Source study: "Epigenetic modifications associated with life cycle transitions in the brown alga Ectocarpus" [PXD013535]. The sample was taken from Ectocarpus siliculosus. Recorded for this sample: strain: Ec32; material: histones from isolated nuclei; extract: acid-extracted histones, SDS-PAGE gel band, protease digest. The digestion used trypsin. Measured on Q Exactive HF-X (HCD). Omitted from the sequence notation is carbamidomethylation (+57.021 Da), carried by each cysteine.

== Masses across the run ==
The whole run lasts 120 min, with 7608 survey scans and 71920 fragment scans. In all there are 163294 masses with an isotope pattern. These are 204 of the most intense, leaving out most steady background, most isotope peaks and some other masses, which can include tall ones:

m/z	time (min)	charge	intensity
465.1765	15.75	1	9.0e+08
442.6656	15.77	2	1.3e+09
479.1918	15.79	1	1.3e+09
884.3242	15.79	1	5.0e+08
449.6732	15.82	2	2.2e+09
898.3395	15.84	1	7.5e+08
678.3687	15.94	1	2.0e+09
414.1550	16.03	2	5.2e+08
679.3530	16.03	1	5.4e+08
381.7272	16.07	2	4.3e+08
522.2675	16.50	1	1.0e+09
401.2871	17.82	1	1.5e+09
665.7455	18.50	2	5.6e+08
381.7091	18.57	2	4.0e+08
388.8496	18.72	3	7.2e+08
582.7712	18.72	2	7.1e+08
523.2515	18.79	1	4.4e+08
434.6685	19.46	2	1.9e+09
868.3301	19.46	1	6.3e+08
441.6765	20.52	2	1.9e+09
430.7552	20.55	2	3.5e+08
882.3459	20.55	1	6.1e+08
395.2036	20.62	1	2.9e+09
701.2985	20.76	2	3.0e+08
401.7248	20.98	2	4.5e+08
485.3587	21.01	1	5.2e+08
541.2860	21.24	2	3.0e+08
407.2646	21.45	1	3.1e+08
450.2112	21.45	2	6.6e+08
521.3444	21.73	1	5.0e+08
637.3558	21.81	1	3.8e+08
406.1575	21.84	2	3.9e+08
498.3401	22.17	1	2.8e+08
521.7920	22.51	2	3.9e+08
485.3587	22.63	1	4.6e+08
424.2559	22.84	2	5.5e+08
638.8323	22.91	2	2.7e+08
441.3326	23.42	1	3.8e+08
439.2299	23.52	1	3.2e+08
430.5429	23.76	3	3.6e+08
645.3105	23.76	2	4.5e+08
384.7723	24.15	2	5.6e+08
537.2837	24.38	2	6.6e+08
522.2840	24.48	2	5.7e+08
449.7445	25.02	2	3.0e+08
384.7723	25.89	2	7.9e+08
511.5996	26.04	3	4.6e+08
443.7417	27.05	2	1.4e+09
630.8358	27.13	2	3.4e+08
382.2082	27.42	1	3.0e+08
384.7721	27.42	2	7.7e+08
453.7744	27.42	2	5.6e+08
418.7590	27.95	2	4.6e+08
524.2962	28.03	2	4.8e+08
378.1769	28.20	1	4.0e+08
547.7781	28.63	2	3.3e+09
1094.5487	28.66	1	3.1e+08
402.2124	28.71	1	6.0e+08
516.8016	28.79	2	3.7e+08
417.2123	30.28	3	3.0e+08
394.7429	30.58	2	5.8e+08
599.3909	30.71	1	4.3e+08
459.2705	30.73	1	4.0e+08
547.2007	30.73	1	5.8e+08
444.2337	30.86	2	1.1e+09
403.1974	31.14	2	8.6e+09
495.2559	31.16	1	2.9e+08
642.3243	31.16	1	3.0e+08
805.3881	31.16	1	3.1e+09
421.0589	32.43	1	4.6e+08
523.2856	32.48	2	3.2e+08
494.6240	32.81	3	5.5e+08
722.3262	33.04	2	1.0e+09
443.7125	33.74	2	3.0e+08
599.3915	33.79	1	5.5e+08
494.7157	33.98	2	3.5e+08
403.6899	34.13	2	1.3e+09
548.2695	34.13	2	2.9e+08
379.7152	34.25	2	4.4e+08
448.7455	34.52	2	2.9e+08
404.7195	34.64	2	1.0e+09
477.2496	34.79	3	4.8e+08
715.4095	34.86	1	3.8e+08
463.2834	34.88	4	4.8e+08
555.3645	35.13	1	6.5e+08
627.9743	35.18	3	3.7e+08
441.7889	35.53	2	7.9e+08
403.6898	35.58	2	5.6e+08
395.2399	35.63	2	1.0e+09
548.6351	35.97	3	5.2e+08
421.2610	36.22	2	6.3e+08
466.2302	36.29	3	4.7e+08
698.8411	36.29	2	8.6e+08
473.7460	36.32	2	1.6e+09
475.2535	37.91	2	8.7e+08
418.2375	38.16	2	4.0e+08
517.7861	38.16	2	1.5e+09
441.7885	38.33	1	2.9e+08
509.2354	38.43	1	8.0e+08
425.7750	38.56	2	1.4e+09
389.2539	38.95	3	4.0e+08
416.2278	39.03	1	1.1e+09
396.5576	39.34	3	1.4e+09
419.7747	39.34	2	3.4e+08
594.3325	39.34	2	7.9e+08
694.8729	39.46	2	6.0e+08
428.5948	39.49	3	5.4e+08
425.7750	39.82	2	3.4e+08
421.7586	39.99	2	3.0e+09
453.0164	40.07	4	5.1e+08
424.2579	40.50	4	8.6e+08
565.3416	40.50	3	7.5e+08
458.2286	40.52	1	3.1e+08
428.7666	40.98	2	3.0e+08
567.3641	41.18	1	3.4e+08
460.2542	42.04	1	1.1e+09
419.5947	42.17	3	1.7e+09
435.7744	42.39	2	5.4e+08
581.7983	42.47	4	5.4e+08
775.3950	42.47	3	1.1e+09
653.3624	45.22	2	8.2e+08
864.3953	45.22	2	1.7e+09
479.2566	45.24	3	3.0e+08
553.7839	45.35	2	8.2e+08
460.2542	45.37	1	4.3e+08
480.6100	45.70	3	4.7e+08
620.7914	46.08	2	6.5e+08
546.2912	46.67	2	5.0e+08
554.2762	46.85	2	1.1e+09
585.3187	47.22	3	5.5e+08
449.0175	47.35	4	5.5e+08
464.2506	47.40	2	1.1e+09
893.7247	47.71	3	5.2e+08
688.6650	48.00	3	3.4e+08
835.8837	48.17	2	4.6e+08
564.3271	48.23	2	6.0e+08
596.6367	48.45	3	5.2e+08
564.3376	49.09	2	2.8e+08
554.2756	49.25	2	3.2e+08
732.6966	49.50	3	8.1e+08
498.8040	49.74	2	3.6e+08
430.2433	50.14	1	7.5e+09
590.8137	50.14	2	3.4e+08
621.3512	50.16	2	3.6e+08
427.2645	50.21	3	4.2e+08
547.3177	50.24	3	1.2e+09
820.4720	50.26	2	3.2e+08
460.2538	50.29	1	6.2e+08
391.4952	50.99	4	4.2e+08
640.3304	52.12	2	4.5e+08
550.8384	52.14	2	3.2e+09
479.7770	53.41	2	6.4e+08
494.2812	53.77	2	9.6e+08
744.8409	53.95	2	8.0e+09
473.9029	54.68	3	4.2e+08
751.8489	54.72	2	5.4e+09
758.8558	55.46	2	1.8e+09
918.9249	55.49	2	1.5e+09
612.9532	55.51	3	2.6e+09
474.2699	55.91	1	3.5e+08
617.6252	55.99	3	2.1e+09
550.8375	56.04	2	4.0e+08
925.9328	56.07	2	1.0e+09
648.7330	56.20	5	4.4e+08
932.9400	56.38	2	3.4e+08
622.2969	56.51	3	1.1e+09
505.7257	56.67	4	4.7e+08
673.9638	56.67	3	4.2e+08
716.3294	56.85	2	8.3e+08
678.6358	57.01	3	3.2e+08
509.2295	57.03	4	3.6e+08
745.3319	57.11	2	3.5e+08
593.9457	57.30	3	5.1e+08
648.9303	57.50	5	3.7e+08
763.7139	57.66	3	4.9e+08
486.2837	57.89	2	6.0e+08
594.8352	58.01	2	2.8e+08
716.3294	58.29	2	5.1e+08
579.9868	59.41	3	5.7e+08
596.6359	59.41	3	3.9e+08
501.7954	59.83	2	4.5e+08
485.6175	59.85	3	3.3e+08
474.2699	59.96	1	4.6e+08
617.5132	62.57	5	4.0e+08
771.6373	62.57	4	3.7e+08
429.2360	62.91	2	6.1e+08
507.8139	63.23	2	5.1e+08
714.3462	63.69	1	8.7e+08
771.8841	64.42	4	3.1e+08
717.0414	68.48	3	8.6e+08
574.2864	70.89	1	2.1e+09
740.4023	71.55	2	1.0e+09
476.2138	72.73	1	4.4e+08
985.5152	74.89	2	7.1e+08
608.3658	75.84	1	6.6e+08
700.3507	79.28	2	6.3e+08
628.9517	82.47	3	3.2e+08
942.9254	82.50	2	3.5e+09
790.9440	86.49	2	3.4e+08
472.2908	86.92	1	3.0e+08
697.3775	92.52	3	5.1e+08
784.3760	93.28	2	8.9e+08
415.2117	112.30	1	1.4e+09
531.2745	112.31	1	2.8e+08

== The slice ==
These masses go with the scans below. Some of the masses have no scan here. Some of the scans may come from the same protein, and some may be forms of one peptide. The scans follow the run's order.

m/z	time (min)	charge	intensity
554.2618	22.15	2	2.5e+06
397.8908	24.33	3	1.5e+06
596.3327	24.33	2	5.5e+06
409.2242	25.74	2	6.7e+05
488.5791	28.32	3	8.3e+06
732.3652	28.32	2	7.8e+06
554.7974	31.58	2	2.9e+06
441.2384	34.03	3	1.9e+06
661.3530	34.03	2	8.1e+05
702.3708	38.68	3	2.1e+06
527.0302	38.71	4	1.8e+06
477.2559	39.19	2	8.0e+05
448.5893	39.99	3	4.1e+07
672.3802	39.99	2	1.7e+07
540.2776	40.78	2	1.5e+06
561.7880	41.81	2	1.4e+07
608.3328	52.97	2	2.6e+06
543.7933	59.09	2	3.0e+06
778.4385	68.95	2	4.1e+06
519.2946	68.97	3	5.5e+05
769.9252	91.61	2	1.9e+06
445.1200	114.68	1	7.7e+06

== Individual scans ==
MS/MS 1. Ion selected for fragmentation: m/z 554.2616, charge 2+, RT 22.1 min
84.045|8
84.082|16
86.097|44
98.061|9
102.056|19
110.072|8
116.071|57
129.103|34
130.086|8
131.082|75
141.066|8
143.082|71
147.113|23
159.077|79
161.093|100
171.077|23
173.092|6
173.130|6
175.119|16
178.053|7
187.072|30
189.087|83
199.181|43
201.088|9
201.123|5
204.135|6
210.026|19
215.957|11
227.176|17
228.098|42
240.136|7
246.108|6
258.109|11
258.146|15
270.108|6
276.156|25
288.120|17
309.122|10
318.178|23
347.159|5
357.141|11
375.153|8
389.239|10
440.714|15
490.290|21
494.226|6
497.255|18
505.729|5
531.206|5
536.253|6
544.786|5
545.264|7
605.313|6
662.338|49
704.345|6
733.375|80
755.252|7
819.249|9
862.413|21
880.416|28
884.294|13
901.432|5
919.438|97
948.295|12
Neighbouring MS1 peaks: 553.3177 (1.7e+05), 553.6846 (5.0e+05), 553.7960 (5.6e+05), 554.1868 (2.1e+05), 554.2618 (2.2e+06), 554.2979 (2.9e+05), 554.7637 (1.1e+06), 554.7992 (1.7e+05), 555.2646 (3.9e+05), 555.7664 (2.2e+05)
Putative peptide: STGEAGDTIEK (99%)
Annotation:
m/z 161.093: a2
m/z 919.438: y9
m/z 189.087: b2
m/z 733.375: y7
m/z 159.077: int. TG
m/z 131.082: int. TG-CO
m/z 662.338: y6
m/z 86.097: imm L/I
m/z 228.098: b3-H2O
m/z 129.103: y1-H2O
m/z 187.072: int. GE
m/z 276.156: y2
m/z 171.077: b2-H2O
m/z 147.113: y1
m/z 490.290: y4
m/z 862.413: y8
m/z 102.056: imm E
m/z 288.120: int. TGE
m/z 84.082: imm K-NH3
m/z 258.146: y2-H2O
m/z 258.109: int. GEA
m/z 357.141: b4-H2O
m/z 389.239: y3
m/z 201.088: int. EA
m/z 130.086: y1-NH3
m/z 141.066: int. TG-H2O
m/z 375.153: b4
m/z 84.045: imm E-H2O
m/z 545.264: precursor-H2O 2+
m/z 605.313: y5
m/z 270.108: int. TGE-H2O
m/z 246.108: b3
m/z 173.092: int. EA-CO
m/z 347.159: a4
m/z 901.432: y9-H2O

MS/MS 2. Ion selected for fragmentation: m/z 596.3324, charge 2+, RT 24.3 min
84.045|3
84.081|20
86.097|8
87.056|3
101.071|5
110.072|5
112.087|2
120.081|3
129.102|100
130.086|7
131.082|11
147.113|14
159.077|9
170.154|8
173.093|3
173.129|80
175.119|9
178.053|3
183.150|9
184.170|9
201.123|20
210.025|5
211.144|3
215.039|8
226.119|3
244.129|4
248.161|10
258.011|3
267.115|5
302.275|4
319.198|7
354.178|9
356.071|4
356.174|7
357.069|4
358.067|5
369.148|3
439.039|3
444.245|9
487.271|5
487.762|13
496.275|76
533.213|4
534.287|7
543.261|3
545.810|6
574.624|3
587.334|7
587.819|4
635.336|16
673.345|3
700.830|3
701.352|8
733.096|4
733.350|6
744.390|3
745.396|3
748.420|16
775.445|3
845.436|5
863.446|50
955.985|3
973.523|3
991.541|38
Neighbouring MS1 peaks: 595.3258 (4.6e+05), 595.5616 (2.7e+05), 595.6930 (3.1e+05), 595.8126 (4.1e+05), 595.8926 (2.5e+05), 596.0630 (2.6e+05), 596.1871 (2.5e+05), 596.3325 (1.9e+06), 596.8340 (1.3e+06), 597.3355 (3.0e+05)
Putative peptide: TVKDLTSQATK (99%)
Annotation:
m/z 129.102: y1-H2O
m/z 173.129: a2
m/z 496.275: y9 2+
m/z 863.446: y8
m/z 991.541: y9
m/z 84.081: imm K-NH3
m/z 201.123: b2
m/z 748.420: y7
m/z 635.336: y6
m/z 147.113: y1
m/z 487.762: y9-NH3 2+
m/z 248.161: y2
m/z 444.245: b4
m/z 86.097: imm L/I
m/z 534.287: y5
m/z 130.086: y1-NH3
m/z 319.198: y3
m/z 545.810: y10 2+
m/z 487.271: y9-H2O 2+
m/z 845.436: y8-H2O
m/z 101.071: imm Q
m/z 244.129: int. KD
m/z 587.819: precursor-NH3 2+
m/z 973.523: y9-H2O
m/z 84.045: imm Q-NH3
m/z 173.093: int. AT

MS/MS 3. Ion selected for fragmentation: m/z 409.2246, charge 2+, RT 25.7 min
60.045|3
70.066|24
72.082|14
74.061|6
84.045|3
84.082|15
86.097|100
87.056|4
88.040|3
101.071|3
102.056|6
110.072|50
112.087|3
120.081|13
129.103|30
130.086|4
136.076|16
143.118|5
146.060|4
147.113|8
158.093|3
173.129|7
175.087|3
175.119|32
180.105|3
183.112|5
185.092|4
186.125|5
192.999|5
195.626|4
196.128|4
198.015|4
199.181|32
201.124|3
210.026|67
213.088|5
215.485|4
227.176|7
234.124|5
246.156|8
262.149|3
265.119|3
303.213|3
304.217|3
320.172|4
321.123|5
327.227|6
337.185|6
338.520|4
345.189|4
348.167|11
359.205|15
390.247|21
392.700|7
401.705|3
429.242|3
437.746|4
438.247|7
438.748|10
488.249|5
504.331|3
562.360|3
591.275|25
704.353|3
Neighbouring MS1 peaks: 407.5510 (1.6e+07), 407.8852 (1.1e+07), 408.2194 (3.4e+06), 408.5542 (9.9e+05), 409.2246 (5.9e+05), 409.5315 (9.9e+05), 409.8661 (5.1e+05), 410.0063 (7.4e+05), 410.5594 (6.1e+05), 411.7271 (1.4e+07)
Putative peptide: LLSEEAR (80%); or none of these (20%)
Annotation:
m/z 86.097: imm L/I
m/z 175.119: y1
m/z 199.181: a2
m/z 591.275: y5
m/z 246.156: y2
m/z 227.176: b2
m/z 102.056: imm E
m/z 84.045: imm E-H2O
m/z 158.093: y1-NH3
m/z 704.353: y6
m/z 112.087: imm R-NH3
m/z 60.045: imm S

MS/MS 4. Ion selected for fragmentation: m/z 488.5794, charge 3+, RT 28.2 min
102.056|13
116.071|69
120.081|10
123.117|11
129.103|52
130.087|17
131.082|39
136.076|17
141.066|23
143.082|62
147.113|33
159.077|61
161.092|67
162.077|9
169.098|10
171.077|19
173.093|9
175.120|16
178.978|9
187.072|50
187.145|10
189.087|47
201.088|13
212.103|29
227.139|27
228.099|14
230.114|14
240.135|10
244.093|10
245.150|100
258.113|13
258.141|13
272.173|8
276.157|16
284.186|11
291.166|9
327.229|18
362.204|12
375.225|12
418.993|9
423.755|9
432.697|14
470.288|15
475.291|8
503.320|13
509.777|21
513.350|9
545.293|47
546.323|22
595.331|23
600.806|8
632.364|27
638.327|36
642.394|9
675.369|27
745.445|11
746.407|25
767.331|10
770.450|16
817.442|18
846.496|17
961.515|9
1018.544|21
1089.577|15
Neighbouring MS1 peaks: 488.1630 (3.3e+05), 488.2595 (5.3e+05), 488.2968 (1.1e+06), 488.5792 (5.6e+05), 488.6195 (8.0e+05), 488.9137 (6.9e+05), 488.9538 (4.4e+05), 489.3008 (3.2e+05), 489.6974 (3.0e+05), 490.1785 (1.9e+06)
Against scan 1, this peptide measures about 356.21 Da heavier. The peaks in common include that scan's b2, y1 and y2. Shifted by that mass: scan 1's y3 to 745.445 (y6 here), y4 to 846.496 (y7 here), y5 to 961.515 (y8 here), y6 to 1018.544 (y9 here), y7 to 1089.577 (y10 here).
Putative peptide: STGEAGDTIEKVEK (99%)
Annotation:
m/z 161.092: a2
m/z 129.103: y1-H2O
m/z 545.293: y10 2+
m/z 189.087: b2
m/z 638.327: y12 2+
m/z 147.113: y1
m/z 632.364: y5
m/z 1018.544: y9
m/z 509.777: y9 2+
m/z 171.077: b2-H2O
m/z 130.087: y1-NH3
m/z 846.496: y7
m/z 276.157: y2
m/z 1089.577: y10
m/z 228.099: b3-H2O
m/z 503.320: y4
m/z 102.056: imm E
m/z 258.141: y2-H2O
m/z 375.225: y3
m/z 745.445: y6
m/z 244.093: int. AGD
m/z 423.755: y7 2+
m/z 961.515: y8
m/z 600.806: y11-H2O 2+
Probably co-isolated: ASAAEALASGK, 2+, precursor 488.26. Ions: b2 159.077, b3 230.114, y3 291.166, y4 362.204, y5 475.291, y6 546.323, y7 675.369, y8 746.407, y9 817.442

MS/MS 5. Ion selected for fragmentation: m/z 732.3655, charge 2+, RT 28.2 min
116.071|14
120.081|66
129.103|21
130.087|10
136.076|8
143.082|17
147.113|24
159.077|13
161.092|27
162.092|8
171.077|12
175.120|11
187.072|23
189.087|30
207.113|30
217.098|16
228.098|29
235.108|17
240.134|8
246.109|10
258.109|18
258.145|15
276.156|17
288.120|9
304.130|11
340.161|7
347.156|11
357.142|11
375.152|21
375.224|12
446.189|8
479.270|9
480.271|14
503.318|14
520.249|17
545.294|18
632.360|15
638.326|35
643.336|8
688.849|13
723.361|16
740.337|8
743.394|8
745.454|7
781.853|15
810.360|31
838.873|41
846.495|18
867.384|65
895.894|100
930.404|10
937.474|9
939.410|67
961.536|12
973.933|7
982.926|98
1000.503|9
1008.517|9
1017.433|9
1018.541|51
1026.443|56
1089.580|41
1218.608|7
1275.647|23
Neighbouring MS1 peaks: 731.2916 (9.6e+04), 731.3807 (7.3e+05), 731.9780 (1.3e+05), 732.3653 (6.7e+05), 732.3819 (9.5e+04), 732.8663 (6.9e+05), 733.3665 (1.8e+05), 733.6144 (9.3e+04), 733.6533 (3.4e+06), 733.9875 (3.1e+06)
The same neutral mass as scan 4, in a different charge state and at about the same time. Recurring here: scan 4's y4, y5, y6, y7, y9, y10, y10 2+ and y12 2+.
Putative peptide: STGEAGDTIEKVEK (99%)
Annotation:
m/z 1018.541: y9
m/z 1089.580: y10
m/z 638.326: y12 2+
m/z 189.087: b2
m/z 228.098: b3-H2O
m/z 161.092: a2
m/z 147.113: y1
m/z 1275.647: y12
m/z 375.152: b4
m/z 129.103: y1-H2O
m/z 545.294: y10 2+
m/z 846.495: y7
m/z 258.109: int. GEA
m/z 276.156: y2
m/z 723.361: precursor-H2O 2+
m/z 632.360: y5
m/z 258.145: y2-H2O
m/z 503.318: y4
m/z 688.849: y13 2+
m/z 375.224: y3
m/z 171.077: b2-H2O
m/z 357.142: b4-H2O
m/z 347.156: a4
m/z 246.109: b3
m/z 130.087: y1-NH3
m/z 288.120: int. TGE
m/z 446.189: b5
m/z 745.454: y6

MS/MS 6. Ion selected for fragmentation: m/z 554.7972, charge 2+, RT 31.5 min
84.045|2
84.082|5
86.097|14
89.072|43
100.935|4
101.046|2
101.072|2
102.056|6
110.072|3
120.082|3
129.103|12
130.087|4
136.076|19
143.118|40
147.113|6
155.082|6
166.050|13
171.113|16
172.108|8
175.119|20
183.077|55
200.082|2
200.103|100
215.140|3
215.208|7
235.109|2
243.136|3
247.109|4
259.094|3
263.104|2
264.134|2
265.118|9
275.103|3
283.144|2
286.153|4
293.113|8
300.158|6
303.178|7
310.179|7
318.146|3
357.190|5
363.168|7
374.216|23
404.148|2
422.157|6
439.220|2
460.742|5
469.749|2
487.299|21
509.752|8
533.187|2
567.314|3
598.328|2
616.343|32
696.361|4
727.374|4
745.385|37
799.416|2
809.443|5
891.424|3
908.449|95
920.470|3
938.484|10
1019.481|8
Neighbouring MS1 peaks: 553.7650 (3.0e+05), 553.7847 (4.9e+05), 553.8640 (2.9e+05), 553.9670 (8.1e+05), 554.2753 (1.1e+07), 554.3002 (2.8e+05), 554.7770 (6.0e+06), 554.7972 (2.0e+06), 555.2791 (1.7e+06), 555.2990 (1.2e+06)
Putative peptide: GIELEKEYK (99%)
Annotation:
m/z 143.118: a2
m/z 136.076: imm Y
m/z 171.113: b2
m/z 86.097: imm L/I
m/z 129.103: y1-H2O
m/z 938.484: y7
m/z 310.179: y2
m/z 147.113: y1
m/z 102.056: imm E
m/z 300.158: b3
m/z 809.443: y6
m/z 84.082: imm K-NH3
m/z 460.742: y7-H2O 2+
m/z 696.361: y5
m/z 130.087: y1-NH3
m/z 567.314: y4
m/z 920.470: y7-H2O
m/z 799.416: b7
m/z 84.045: imm E-H2O
m/z 469.749: y7 2+
m/z 439.220: y3

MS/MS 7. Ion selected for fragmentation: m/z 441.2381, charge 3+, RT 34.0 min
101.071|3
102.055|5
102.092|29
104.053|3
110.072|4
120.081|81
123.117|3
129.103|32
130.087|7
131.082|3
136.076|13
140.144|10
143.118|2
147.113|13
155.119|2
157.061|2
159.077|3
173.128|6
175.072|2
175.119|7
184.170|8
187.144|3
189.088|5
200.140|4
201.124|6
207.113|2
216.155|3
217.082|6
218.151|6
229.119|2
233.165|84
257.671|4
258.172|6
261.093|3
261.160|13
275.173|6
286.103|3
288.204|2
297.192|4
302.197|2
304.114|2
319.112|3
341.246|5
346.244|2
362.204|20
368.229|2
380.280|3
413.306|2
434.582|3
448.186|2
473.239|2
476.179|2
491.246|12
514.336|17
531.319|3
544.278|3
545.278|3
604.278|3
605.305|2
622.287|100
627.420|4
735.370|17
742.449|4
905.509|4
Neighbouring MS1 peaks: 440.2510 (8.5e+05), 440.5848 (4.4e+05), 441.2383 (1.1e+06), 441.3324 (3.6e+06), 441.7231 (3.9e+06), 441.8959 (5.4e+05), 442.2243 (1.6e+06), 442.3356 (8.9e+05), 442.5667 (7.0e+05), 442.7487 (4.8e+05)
Putative peptide: LSSEYDLPAKAK (90%)
Annotation:
m/z 129.103: y1-H2O
m/z 514.336: y5
m/z 136.076: imm Y
m/z 147.113: y1
m/z 130.087: y1-NH3
m/z 173.128: a2
m/z 201.124: b2
m/z 218.151: y2
m/z 102.055: imm E
m/z 257.671: y5 2+
m/z 742.449: y7
m/z 905.509: y8
m/z 200.140: y2-H2O
m/z 627.420: y6
m/z 346.244: y3

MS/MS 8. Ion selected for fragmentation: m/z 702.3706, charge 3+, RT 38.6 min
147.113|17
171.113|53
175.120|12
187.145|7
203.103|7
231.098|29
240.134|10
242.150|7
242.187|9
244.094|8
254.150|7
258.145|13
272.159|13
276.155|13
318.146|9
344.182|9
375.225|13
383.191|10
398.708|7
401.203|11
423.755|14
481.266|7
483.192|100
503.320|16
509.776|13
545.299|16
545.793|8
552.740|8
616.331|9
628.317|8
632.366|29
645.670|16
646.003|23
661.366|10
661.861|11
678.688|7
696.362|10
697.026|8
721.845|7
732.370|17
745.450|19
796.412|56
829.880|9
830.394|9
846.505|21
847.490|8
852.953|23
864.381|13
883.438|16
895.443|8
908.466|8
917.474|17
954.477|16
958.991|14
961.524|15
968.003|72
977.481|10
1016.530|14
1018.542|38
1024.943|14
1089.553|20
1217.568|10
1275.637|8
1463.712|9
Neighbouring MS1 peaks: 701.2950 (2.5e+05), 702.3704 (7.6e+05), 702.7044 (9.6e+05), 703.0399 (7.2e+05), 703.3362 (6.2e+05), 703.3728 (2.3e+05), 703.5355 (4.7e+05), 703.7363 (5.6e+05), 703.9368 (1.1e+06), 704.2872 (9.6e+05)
Relative to scan 5, this peptide measures about 641.37 Da heavier. Recurring here: that scan's y3, y4, y5, y6, y7, y9, y10 2+ and y12. Moved by the same mass: that scan's b4 to 1016.530 (b10 here).
Putative peptide: AVTELKSTGEAGDTIEKVEK (99%)
Annotation:
m/z 968.003: y18 2+
m/z 796.412: y15 2+
m/z 171.113: b2
m/z 1018.542: y9
m/z 231.098: int. TE
m/z 632.366: y5
m/z 852.953: y16 2+
m/z 646.003: y18 3+ iso1
m/z 846.505: y7
m/z 745.450: y6
m/z 147.113: y1
m/z 917.474: y17 2+
m/z 732.370: y14 2+
m/z 503.320: y4
m/z 645.670: y18 3+
m/z 545.299: y10 2+
m/z 961.524: y8
m/z 1016.530: b10
m/z 958.991: y18-H2O 2+
m/z 423.755: y7 2+
m/z 375.225: y3
m/z 258.145: y2-H2O
m/z 509.776: y9 2+
m/z 276.155: y2
m/z 272.159: b3
m/z 401.203: b4
m/z 383.191: b4-H2O
m/z 696.362: precursor-H2O 3+
m/z 1463.712: y14
m/z 242.187: int. LK
m/z 344.182: int. TEL
m/z 244.094: int. AGD
m/z 908.466: y17-H2O 2+
m/z 1275.637: y12
m/z 203.103: int. TE-CO
m/z 254.150: b3-H2O
m/z 481.266: y8 2+

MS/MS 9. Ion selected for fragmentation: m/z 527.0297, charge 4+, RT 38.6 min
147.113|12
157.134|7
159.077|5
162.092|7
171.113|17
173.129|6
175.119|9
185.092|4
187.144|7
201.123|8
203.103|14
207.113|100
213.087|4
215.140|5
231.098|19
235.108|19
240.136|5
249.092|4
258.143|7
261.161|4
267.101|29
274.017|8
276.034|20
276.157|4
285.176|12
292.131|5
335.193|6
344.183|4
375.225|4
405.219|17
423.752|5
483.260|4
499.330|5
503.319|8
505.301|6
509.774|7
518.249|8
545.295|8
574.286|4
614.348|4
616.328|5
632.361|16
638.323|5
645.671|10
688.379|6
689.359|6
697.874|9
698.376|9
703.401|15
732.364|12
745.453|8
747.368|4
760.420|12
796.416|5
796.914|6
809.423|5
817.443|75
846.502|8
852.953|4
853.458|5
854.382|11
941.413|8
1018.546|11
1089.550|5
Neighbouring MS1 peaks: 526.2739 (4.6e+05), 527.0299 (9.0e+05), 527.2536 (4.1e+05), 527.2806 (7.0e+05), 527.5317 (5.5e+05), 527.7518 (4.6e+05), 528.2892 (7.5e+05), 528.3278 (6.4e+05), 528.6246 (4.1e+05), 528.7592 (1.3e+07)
The same neutral mass as scan 8, in a different charge state and at about the same time. Recurring here: scan 8's y7 2+, y9, y9 2+, y10 2+, y14 2+, y15 2+, y16 2+ and y18 3+.
Putative peptide: AVTELKSTGEAGDTIEKVEK (99%)
Annotation:
m/z 171.113: b2
m/z 632.361: y5
m/z 147.113: y1
m/z 732.364: y14 2+
m/z 1018.546: y9
m/z 645.671: y18 3+
m/z 846.502: y7
m/z 503.319: y4
m/z 745.453: y6
m/z 545.295: y10 2+
m/z 509.774: y9 2+
m/z 258.143: y2-H2O
m/z 796.914: y15 2+ iso1
m/z 853.458: y16 2+ iso1
m/z 796.416: y15 2+
m/z 423.752: y7 2+
m/z 638.323: y12 2+
m/z 344.183: int. TEL
m/z 375.225: y3
m/z 614.348: y5-H2O
m/z 276.157: y2
m/z 852.953: y16 2+

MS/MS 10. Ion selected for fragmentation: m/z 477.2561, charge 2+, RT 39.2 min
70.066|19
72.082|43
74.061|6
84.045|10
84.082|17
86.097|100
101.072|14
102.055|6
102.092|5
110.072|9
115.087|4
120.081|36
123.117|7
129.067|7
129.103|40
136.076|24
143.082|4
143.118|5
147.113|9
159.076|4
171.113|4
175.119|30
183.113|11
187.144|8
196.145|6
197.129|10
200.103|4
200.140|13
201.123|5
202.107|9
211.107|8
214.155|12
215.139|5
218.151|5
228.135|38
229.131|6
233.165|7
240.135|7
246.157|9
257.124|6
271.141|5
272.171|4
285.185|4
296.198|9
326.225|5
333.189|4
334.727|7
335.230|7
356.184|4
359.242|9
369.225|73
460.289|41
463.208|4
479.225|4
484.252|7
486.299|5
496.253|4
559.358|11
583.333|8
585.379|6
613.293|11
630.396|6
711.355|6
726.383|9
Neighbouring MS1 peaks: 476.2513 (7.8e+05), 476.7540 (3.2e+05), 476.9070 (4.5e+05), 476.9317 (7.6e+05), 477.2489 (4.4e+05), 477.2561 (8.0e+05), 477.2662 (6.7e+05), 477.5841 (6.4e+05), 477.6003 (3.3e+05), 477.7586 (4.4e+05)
Putative peptide: LNIEDPPR (99%)
Annotation:
m/z 86.097: imm L/I
m/z 369.225: y3
m/z 228.135: b2
m/z 175.119: y1
m/z 70.066: imm P
m/z 200.140: a2
m/z 613.293: y5
m/z 84.045: imm E-H2O
m/z 726.383: y6
m/z 211.107: b2-NH3
m/z 484.252: y4
m/z 102.055: imm E
m/z 272.171: y2

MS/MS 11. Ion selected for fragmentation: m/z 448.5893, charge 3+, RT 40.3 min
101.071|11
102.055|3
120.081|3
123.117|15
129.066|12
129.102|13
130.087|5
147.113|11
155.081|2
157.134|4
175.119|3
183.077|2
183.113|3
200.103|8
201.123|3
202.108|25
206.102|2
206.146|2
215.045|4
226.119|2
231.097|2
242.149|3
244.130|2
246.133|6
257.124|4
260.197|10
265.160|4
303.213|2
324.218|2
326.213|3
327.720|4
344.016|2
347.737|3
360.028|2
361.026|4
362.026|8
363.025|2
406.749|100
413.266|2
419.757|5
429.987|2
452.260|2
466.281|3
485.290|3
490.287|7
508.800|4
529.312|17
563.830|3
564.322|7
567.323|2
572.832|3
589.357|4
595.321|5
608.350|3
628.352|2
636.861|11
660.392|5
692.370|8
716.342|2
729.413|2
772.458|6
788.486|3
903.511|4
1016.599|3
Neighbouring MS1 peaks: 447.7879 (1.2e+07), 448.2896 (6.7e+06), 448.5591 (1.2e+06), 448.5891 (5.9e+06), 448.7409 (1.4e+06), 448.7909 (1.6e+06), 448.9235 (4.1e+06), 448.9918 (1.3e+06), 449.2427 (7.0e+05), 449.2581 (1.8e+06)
Putative peptide: AGAQLDKAVTELK (99%)
Annotation:
m/z 129.102: y1-H2O
m/z 129.066: b2
m/z 101.071: a2
m/z 636.861: y12 2+
m/z 147.113: y1
m/z 260.197: y2
m/z 200.103: b3
m/z 490.287: y4
m/z 564.322: y10-NH3 2+
m/z 130.087: y1-NH3
m/z 660.392: y6
m/z 257.124: int. GAQ
m/z 903.511: y8
m/z 508.800: y9 2+
m/z 589.357: y5
m/z 563.830: y10-H2O 2+
m/z 1016.599: y9
m/z 102.055: imm E
m/z 608.350: y11 2+
m/z 572.832: y10 2+
m/z 788.486: y7
m/z 628.352: y12-NH3 2+
m/z 452.260: y8 2+

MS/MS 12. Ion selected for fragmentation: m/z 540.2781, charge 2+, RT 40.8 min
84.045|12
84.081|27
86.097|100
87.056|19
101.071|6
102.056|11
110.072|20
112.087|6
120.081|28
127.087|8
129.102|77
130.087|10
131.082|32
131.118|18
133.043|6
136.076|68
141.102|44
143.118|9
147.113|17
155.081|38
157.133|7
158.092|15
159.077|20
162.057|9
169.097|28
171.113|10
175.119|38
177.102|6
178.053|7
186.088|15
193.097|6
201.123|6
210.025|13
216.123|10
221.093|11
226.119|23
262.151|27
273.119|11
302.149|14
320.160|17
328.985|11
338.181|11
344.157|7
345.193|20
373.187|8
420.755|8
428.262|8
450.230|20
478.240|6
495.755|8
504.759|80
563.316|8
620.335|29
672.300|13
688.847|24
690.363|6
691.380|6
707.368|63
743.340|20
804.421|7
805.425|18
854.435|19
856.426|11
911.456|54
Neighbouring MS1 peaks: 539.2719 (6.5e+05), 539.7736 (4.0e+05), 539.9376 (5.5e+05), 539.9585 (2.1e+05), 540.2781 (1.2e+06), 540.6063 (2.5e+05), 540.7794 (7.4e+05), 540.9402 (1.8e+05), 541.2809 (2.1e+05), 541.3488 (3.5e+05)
Putative peptide: APGFSGITSSR (99%)
Annotation:
m/z 86.097: imm L/I
m/z 504.759: y10 2+
m/z 707.368: y7
m/z 911.456: y9
m/z 141.102: a2
m/z 155.081: int. PG
m/z 175.119: y1
m/z 620.335: y6
m/z 169.097: b2
m/z 120.081: imm F
m/z 262.151: y2
m/z 226.119: b3
m/z 450.230: y4
m/z 345.193: a4
m/z 854.435: y8
m/z 158.092: y1-NH3
m/z 302.149: int. PGF
m/z 171.113: int. GI
m/z 143.118: int. GI-CO
m/z 127.087: int. PG-CO
m/z 495.755: y10-H2O 2+
m/z 563.316: y5
m/z 373.187: b4
m/z 112.087: imm R-NH3

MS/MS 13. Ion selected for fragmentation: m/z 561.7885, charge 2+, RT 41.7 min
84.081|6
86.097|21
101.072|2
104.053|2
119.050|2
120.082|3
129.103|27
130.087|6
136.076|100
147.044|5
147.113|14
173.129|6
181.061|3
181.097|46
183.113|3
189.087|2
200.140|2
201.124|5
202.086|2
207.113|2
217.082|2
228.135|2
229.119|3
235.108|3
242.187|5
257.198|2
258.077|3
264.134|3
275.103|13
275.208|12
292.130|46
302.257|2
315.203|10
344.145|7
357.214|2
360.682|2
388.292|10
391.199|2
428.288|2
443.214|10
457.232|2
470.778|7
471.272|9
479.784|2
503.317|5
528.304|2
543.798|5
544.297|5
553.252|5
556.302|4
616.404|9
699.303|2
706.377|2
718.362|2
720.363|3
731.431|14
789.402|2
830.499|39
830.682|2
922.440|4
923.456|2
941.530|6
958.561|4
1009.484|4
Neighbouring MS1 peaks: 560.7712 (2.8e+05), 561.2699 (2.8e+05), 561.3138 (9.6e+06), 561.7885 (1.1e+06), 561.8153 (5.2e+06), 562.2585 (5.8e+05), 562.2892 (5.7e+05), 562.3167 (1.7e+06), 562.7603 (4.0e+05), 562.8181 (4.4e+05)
Against scan 7, this peptide measures about 199.13 Da lighter. Shared peaks include that scan's b2 and y1. Shifted by that mass: that scan's y5 to 315.203 (y3 here), y6 to 428.288 (y4 here), y8 to 706.377 (y6 here).
Putative peptide: LSSEYDLPAK (99%)
Annotation:
m/z 136.076: imm Y
m/z 129.103: y1-H2O
m/z 86.097: imm L/I
m/z 147.113: y1
m/z 315.203: y3
m/z 173.129: a2
m/z 130.087: y1-NH3
m/z 84.081: imm K-NH3
m/z 201.124: b2
m/z 1009.484: y9
m/z 183.113: b2-H2O
m/z 428.288: y4
m/z 706.377: y6
m/z 200.140: y2-H2O
Probably co-isolated: YQVDIDLKK, 2+, precursor 561.31. Ions: y2 275.208, b2 292.130, y3 388.292, b3 391.199, y4 503.317, y5 616.404, y6 731.431, y7 830.499, y8 958.561

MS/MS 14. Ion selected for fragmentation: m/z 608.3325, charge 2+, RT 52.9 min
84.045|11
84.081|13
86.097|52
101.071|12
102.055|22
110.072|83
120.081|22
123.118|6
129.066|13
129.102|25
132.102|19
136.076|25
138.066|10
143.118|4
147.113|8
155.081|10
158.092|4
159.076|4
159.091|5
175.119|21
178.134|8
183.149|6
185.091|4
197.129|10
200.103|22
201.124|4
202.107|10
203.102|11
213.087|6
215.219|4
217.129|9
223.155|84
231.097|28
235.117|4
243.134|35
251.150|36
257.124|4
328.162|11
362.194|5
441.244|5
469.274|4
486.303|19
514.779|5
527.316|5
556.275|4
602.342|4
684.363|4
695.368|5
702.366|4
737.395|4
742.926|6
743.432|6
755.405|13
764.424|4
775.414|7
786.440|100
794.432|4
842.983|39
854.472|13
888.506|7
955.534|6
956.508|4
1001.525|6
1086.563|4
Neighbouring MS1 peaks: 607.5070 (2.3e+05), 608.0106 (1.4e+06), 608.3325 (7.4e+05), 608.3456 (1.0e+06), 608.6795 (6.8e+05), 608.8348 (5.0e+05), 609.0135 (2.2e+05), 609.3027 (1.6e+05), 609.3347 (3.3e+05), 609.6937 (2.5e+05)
Compared with scan 11, the neutral mass is about 128.10 Da lighter. Shared peaks include that scan's b2 and b3. Shifted by that mass: scan 11's y2 to 132.102 (y1 here), y4 to 362.194 (y3 here), y8 to 775.414 (y7 here), y9 to 888.506 (y8 here).
Putative peptide: AGAQLDKAVTEL (99%)
Annotation:
m/z 86.097: imm L/I
m/z 243.134: y2-H2O
m/z 200.103: b3
m/z 102.055: imm E
m/z 132.102: y1
m/z 129.066: b2
m/z 84.081: imm K-NH3
m/z 854.472: b9
m/z 755.405: b8
m/z 101.071: a2
m/z 328.162: b4
m/z 84.045: imm E-H2O
m/z 775.414: y7
m/z 888.506: y8
m/z 955.534: b10
m/z 362.194: y3
m/z 441.244: b5
m/z 257.124: int. GAQ
m/z 684.363: b7
m/z 737.395: b8-H2O
m/z 556.275: b6

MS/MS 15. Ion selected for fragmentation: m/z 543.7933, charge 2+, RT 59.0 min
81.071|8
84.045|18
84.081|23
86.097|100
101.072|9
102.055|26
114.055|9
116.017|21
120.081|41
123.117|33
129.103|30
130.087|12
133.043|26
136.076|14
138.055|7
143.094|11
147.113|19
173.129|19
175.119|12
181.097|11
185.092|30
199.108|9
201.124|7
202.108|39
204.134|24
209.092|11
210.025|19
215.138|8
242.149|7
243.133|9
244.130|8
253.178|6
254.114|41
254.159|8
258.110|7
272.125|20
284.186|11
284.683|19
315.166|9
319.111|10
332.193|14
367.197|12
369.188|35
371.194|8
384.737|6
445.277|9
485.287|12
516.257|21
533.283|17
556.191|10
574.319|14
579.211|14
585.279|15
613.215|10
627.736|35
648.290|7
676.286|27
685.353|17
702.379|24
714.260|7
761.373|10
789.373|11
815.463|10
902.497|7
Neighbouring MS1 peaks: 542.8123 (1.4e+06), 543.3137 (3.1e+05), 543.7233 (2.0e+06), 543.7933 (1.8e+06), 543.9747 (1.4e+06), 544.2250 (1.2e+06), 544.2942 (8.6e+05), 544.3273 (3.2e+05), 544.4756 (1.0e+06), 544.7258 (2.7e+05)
Putative peptide: PSSLLVEGER (65%); or none of these (35%)
Annotation:
m/z 86.097: imm L/I
m/z 254.114: b3-H2O
m/z 185.092: b2
m/z 102.055: imm E
m/z 702.379: y6
m/z 272.125: b3
m/z 84.045: imm E-H2O
m/z 685.353: y6-NH3
m/z 367.197: b4-H2O
m/z 175.119: y1
m/z 815.463: y7
m/z 244.130: a3
m/z 902.497: y8

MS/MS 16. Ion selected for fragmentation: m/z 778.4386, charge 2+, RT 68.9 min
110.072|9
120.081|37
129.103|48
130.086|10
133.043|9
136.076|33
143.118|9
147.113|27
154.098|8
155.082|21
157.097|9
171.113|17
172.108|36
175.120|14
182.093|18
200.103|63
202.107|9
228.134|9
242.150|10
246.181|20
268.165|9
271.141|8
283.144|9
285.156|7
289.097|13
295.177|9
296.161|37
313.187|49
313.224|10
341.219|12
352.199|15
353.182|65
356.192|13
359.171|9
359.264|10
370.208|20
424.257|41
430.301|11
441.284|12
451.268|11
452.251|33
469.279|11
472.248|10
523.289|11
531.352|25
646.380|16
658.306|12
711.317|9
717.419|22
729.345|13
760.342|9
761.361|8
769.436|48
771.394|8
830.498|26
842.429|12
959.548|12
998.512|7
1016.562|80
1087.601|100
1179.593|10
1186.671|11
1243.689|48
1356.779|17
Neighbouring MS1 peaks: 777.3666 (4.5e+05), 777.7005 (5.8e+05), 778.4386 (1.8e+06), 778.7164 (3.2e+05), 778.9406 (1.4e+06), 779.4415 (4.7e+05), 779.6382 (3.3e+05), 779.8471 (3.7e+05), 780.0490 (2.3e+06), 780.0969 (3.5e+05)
Putative peptide: QALGVAGELADTAIVK (99%)
Annotation:
m/z 1087.601: y11
m/z 1016.562: y10
m/z 353.182: b4-NH3
m/z 200.103: b2
m/z 313.187: b3
m/z 129.103: y1-H2O
m/z 769.436: precursor-H2O 2+
m/z 1243.689: y13
m/z 296.161: b3-NH3
m/z 172.108: a2
m/z 452.251: b5-NH3
m/z 147.113: y1
m/z 830.498: y8
m/z 531.352: y5
m/z 717.419: y7
m/z 246.181: y2
m/z 370.208: b4
m/z 182.093: b2-H2O
m/z 1356.779: y14
m/z 171.113: int. LG
m/z 646.380: y6
m/z 352.199: b4-H2O
m/z 959.548: y9
m/z 341.219: int. ALGV
m/z 441.284: a5
m/z 451.268: b5-H2O
m/z 523.289: b6-NH3
m/z 1186.671: y12
m/z 469.279: b5
m/z 430.301: y4
m/z 1179.593: b13-H2O
m/z 359.264: y3
m/z 242.150: int. ALG
m/z 130.086: y1-NH3
m/z 295.177: b3-H2O
m/z 228.134: int. GVA
m/z 143.118: int. LG-CO
m/z 157.097: int. GV
m/z 285.156: int. GVAG

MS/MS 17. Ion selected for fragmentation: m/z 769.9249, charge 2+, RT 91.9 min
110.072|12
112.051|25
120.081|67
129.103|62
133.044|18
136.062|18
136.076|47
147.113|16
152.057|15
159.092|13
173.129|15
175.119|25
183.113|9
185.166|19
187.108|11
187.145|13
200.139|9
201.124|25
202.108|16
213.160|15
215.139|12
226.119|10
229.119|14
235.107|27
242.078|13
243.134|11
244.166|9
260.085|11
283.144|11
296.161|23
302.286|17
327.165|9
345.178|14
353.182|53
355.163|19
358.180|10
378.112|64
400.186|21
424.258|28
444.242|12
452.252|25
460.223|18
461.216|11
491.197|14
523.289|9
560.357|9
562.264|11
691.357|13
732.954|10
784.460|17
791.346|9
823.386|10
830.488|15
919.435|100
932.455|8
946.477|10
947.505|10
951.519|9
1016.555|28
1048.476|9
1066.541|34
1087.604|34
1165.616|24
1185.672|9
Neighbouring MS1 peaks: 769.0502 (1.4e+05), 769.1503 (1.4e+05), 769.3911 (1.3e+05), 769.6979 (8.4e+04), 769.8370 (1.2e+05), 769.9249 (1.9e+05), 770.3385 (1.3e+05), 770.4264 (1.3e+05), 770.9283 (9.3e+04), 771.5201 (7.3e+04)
Relative to scan 16, this peptide measures about 17.03 Da lighter. Shared peaks include that scan's y1, y8, y10 and y11. Moved by the same mass: scan 16's b3 to 296.161, b4 to 353.182, b5 to 452.252.
Putative peptide: [Gln->pyro-Glu]-QALGVAGELADTAIVK (90%)
Annotation:
m/z 129.103: y1-H2O
m/z 353.182: b4
m/z 1087.604: y11
m/z 1016.555: y10
m/z 424.258: a5
m/z 452.252: b5
m/z 296.161: b3
m/z 147.113: y1
m/z 830.488: y8
m/z 523.289: b6

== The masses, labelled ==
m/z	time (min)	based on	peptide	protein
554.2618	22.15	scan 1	STGEAGDTIEK	Uncharacterized protein (D7G2F4)
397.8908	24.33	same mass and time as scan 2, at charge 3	TVKDLTSQATK	Uncharacterized protein (D7G2F4)
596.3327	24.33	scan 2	TVKDLTSQATK	Uncharacterized protein (D7G2F4)
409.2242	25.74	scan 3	LLSEEAR (uncertain)	SAP domain-containing protein (D7FPG6), if the peptide is right
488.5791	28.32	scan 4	STGEAGDTIEKVEK	Uncharacterized protein (D7G2F4)
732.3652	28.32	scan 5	STGEAGDTIEKVEK	Uncharacterized protein (D7G2F4)
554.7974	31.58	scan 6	GIELEKEYK	Uncharacterized protein (D7G2F4)
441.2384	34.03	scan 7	LSSEYDLPAKAK	Uncharacterized protein (D7G2F4)
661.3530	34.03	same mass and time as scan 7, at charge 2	LSSEYDLPAKAK	Uncharacterized protein (D7G2F4)
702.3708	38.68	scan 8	AVTELKSTGEAGDTIEKVEK	Uncharacterized protein (D7G2F4)
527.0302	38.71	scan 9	AVTELKSTGEAGDTIEKVEK	Uncharacterized protein (D7G2F4)
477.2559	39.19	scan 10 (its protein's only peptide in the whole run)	LNIEDPPR	ARP2 (rests on one peptide)
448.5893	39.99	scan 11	AGAQLDKAVTELK	Uncharacterized protein (D7G2F4)
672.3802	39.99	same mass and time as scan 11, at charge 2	AGAQLDKAVTELK	Uncharacterized protein (D7G2F4)
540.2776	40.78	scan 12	APGFSGITSSR	SAP domain-containing protein (D7FPG6)
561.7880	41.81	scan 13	LSSEYDLPAK	Uncharacterized protein (D7G2F4)
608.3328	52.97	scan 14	AGAQLDKAVTEL	Uncharacterized protein (D7G2F4)
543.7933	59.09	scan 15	PSSLLVEGER (uncertain)	Uncharacterized protein (D8LKG5), if the peptide is right
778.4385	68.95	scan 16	QALGVAGELADTAIVK	Uncharacterized protein (D7G2F4)
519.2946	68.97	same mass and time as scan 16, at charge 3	QALGVAGELADTAIVK	Uncharacterized protein (D7G2F4)
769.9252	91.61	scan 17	[Gln->pyro-Glu]-QALGVAGELADTAIVK	Uncharacterized protein (D7G2F4)
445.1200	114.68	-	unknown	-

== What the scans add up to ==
- Scans 1, 2, 4, 5, 6, 7, 8, 9, 11, 13, 14, 16 and 17: 10 peptides of Uncharacterized protein (Esi_0474_0004, D7G2F4). These scans cover residues 95-169 of its 187 residues.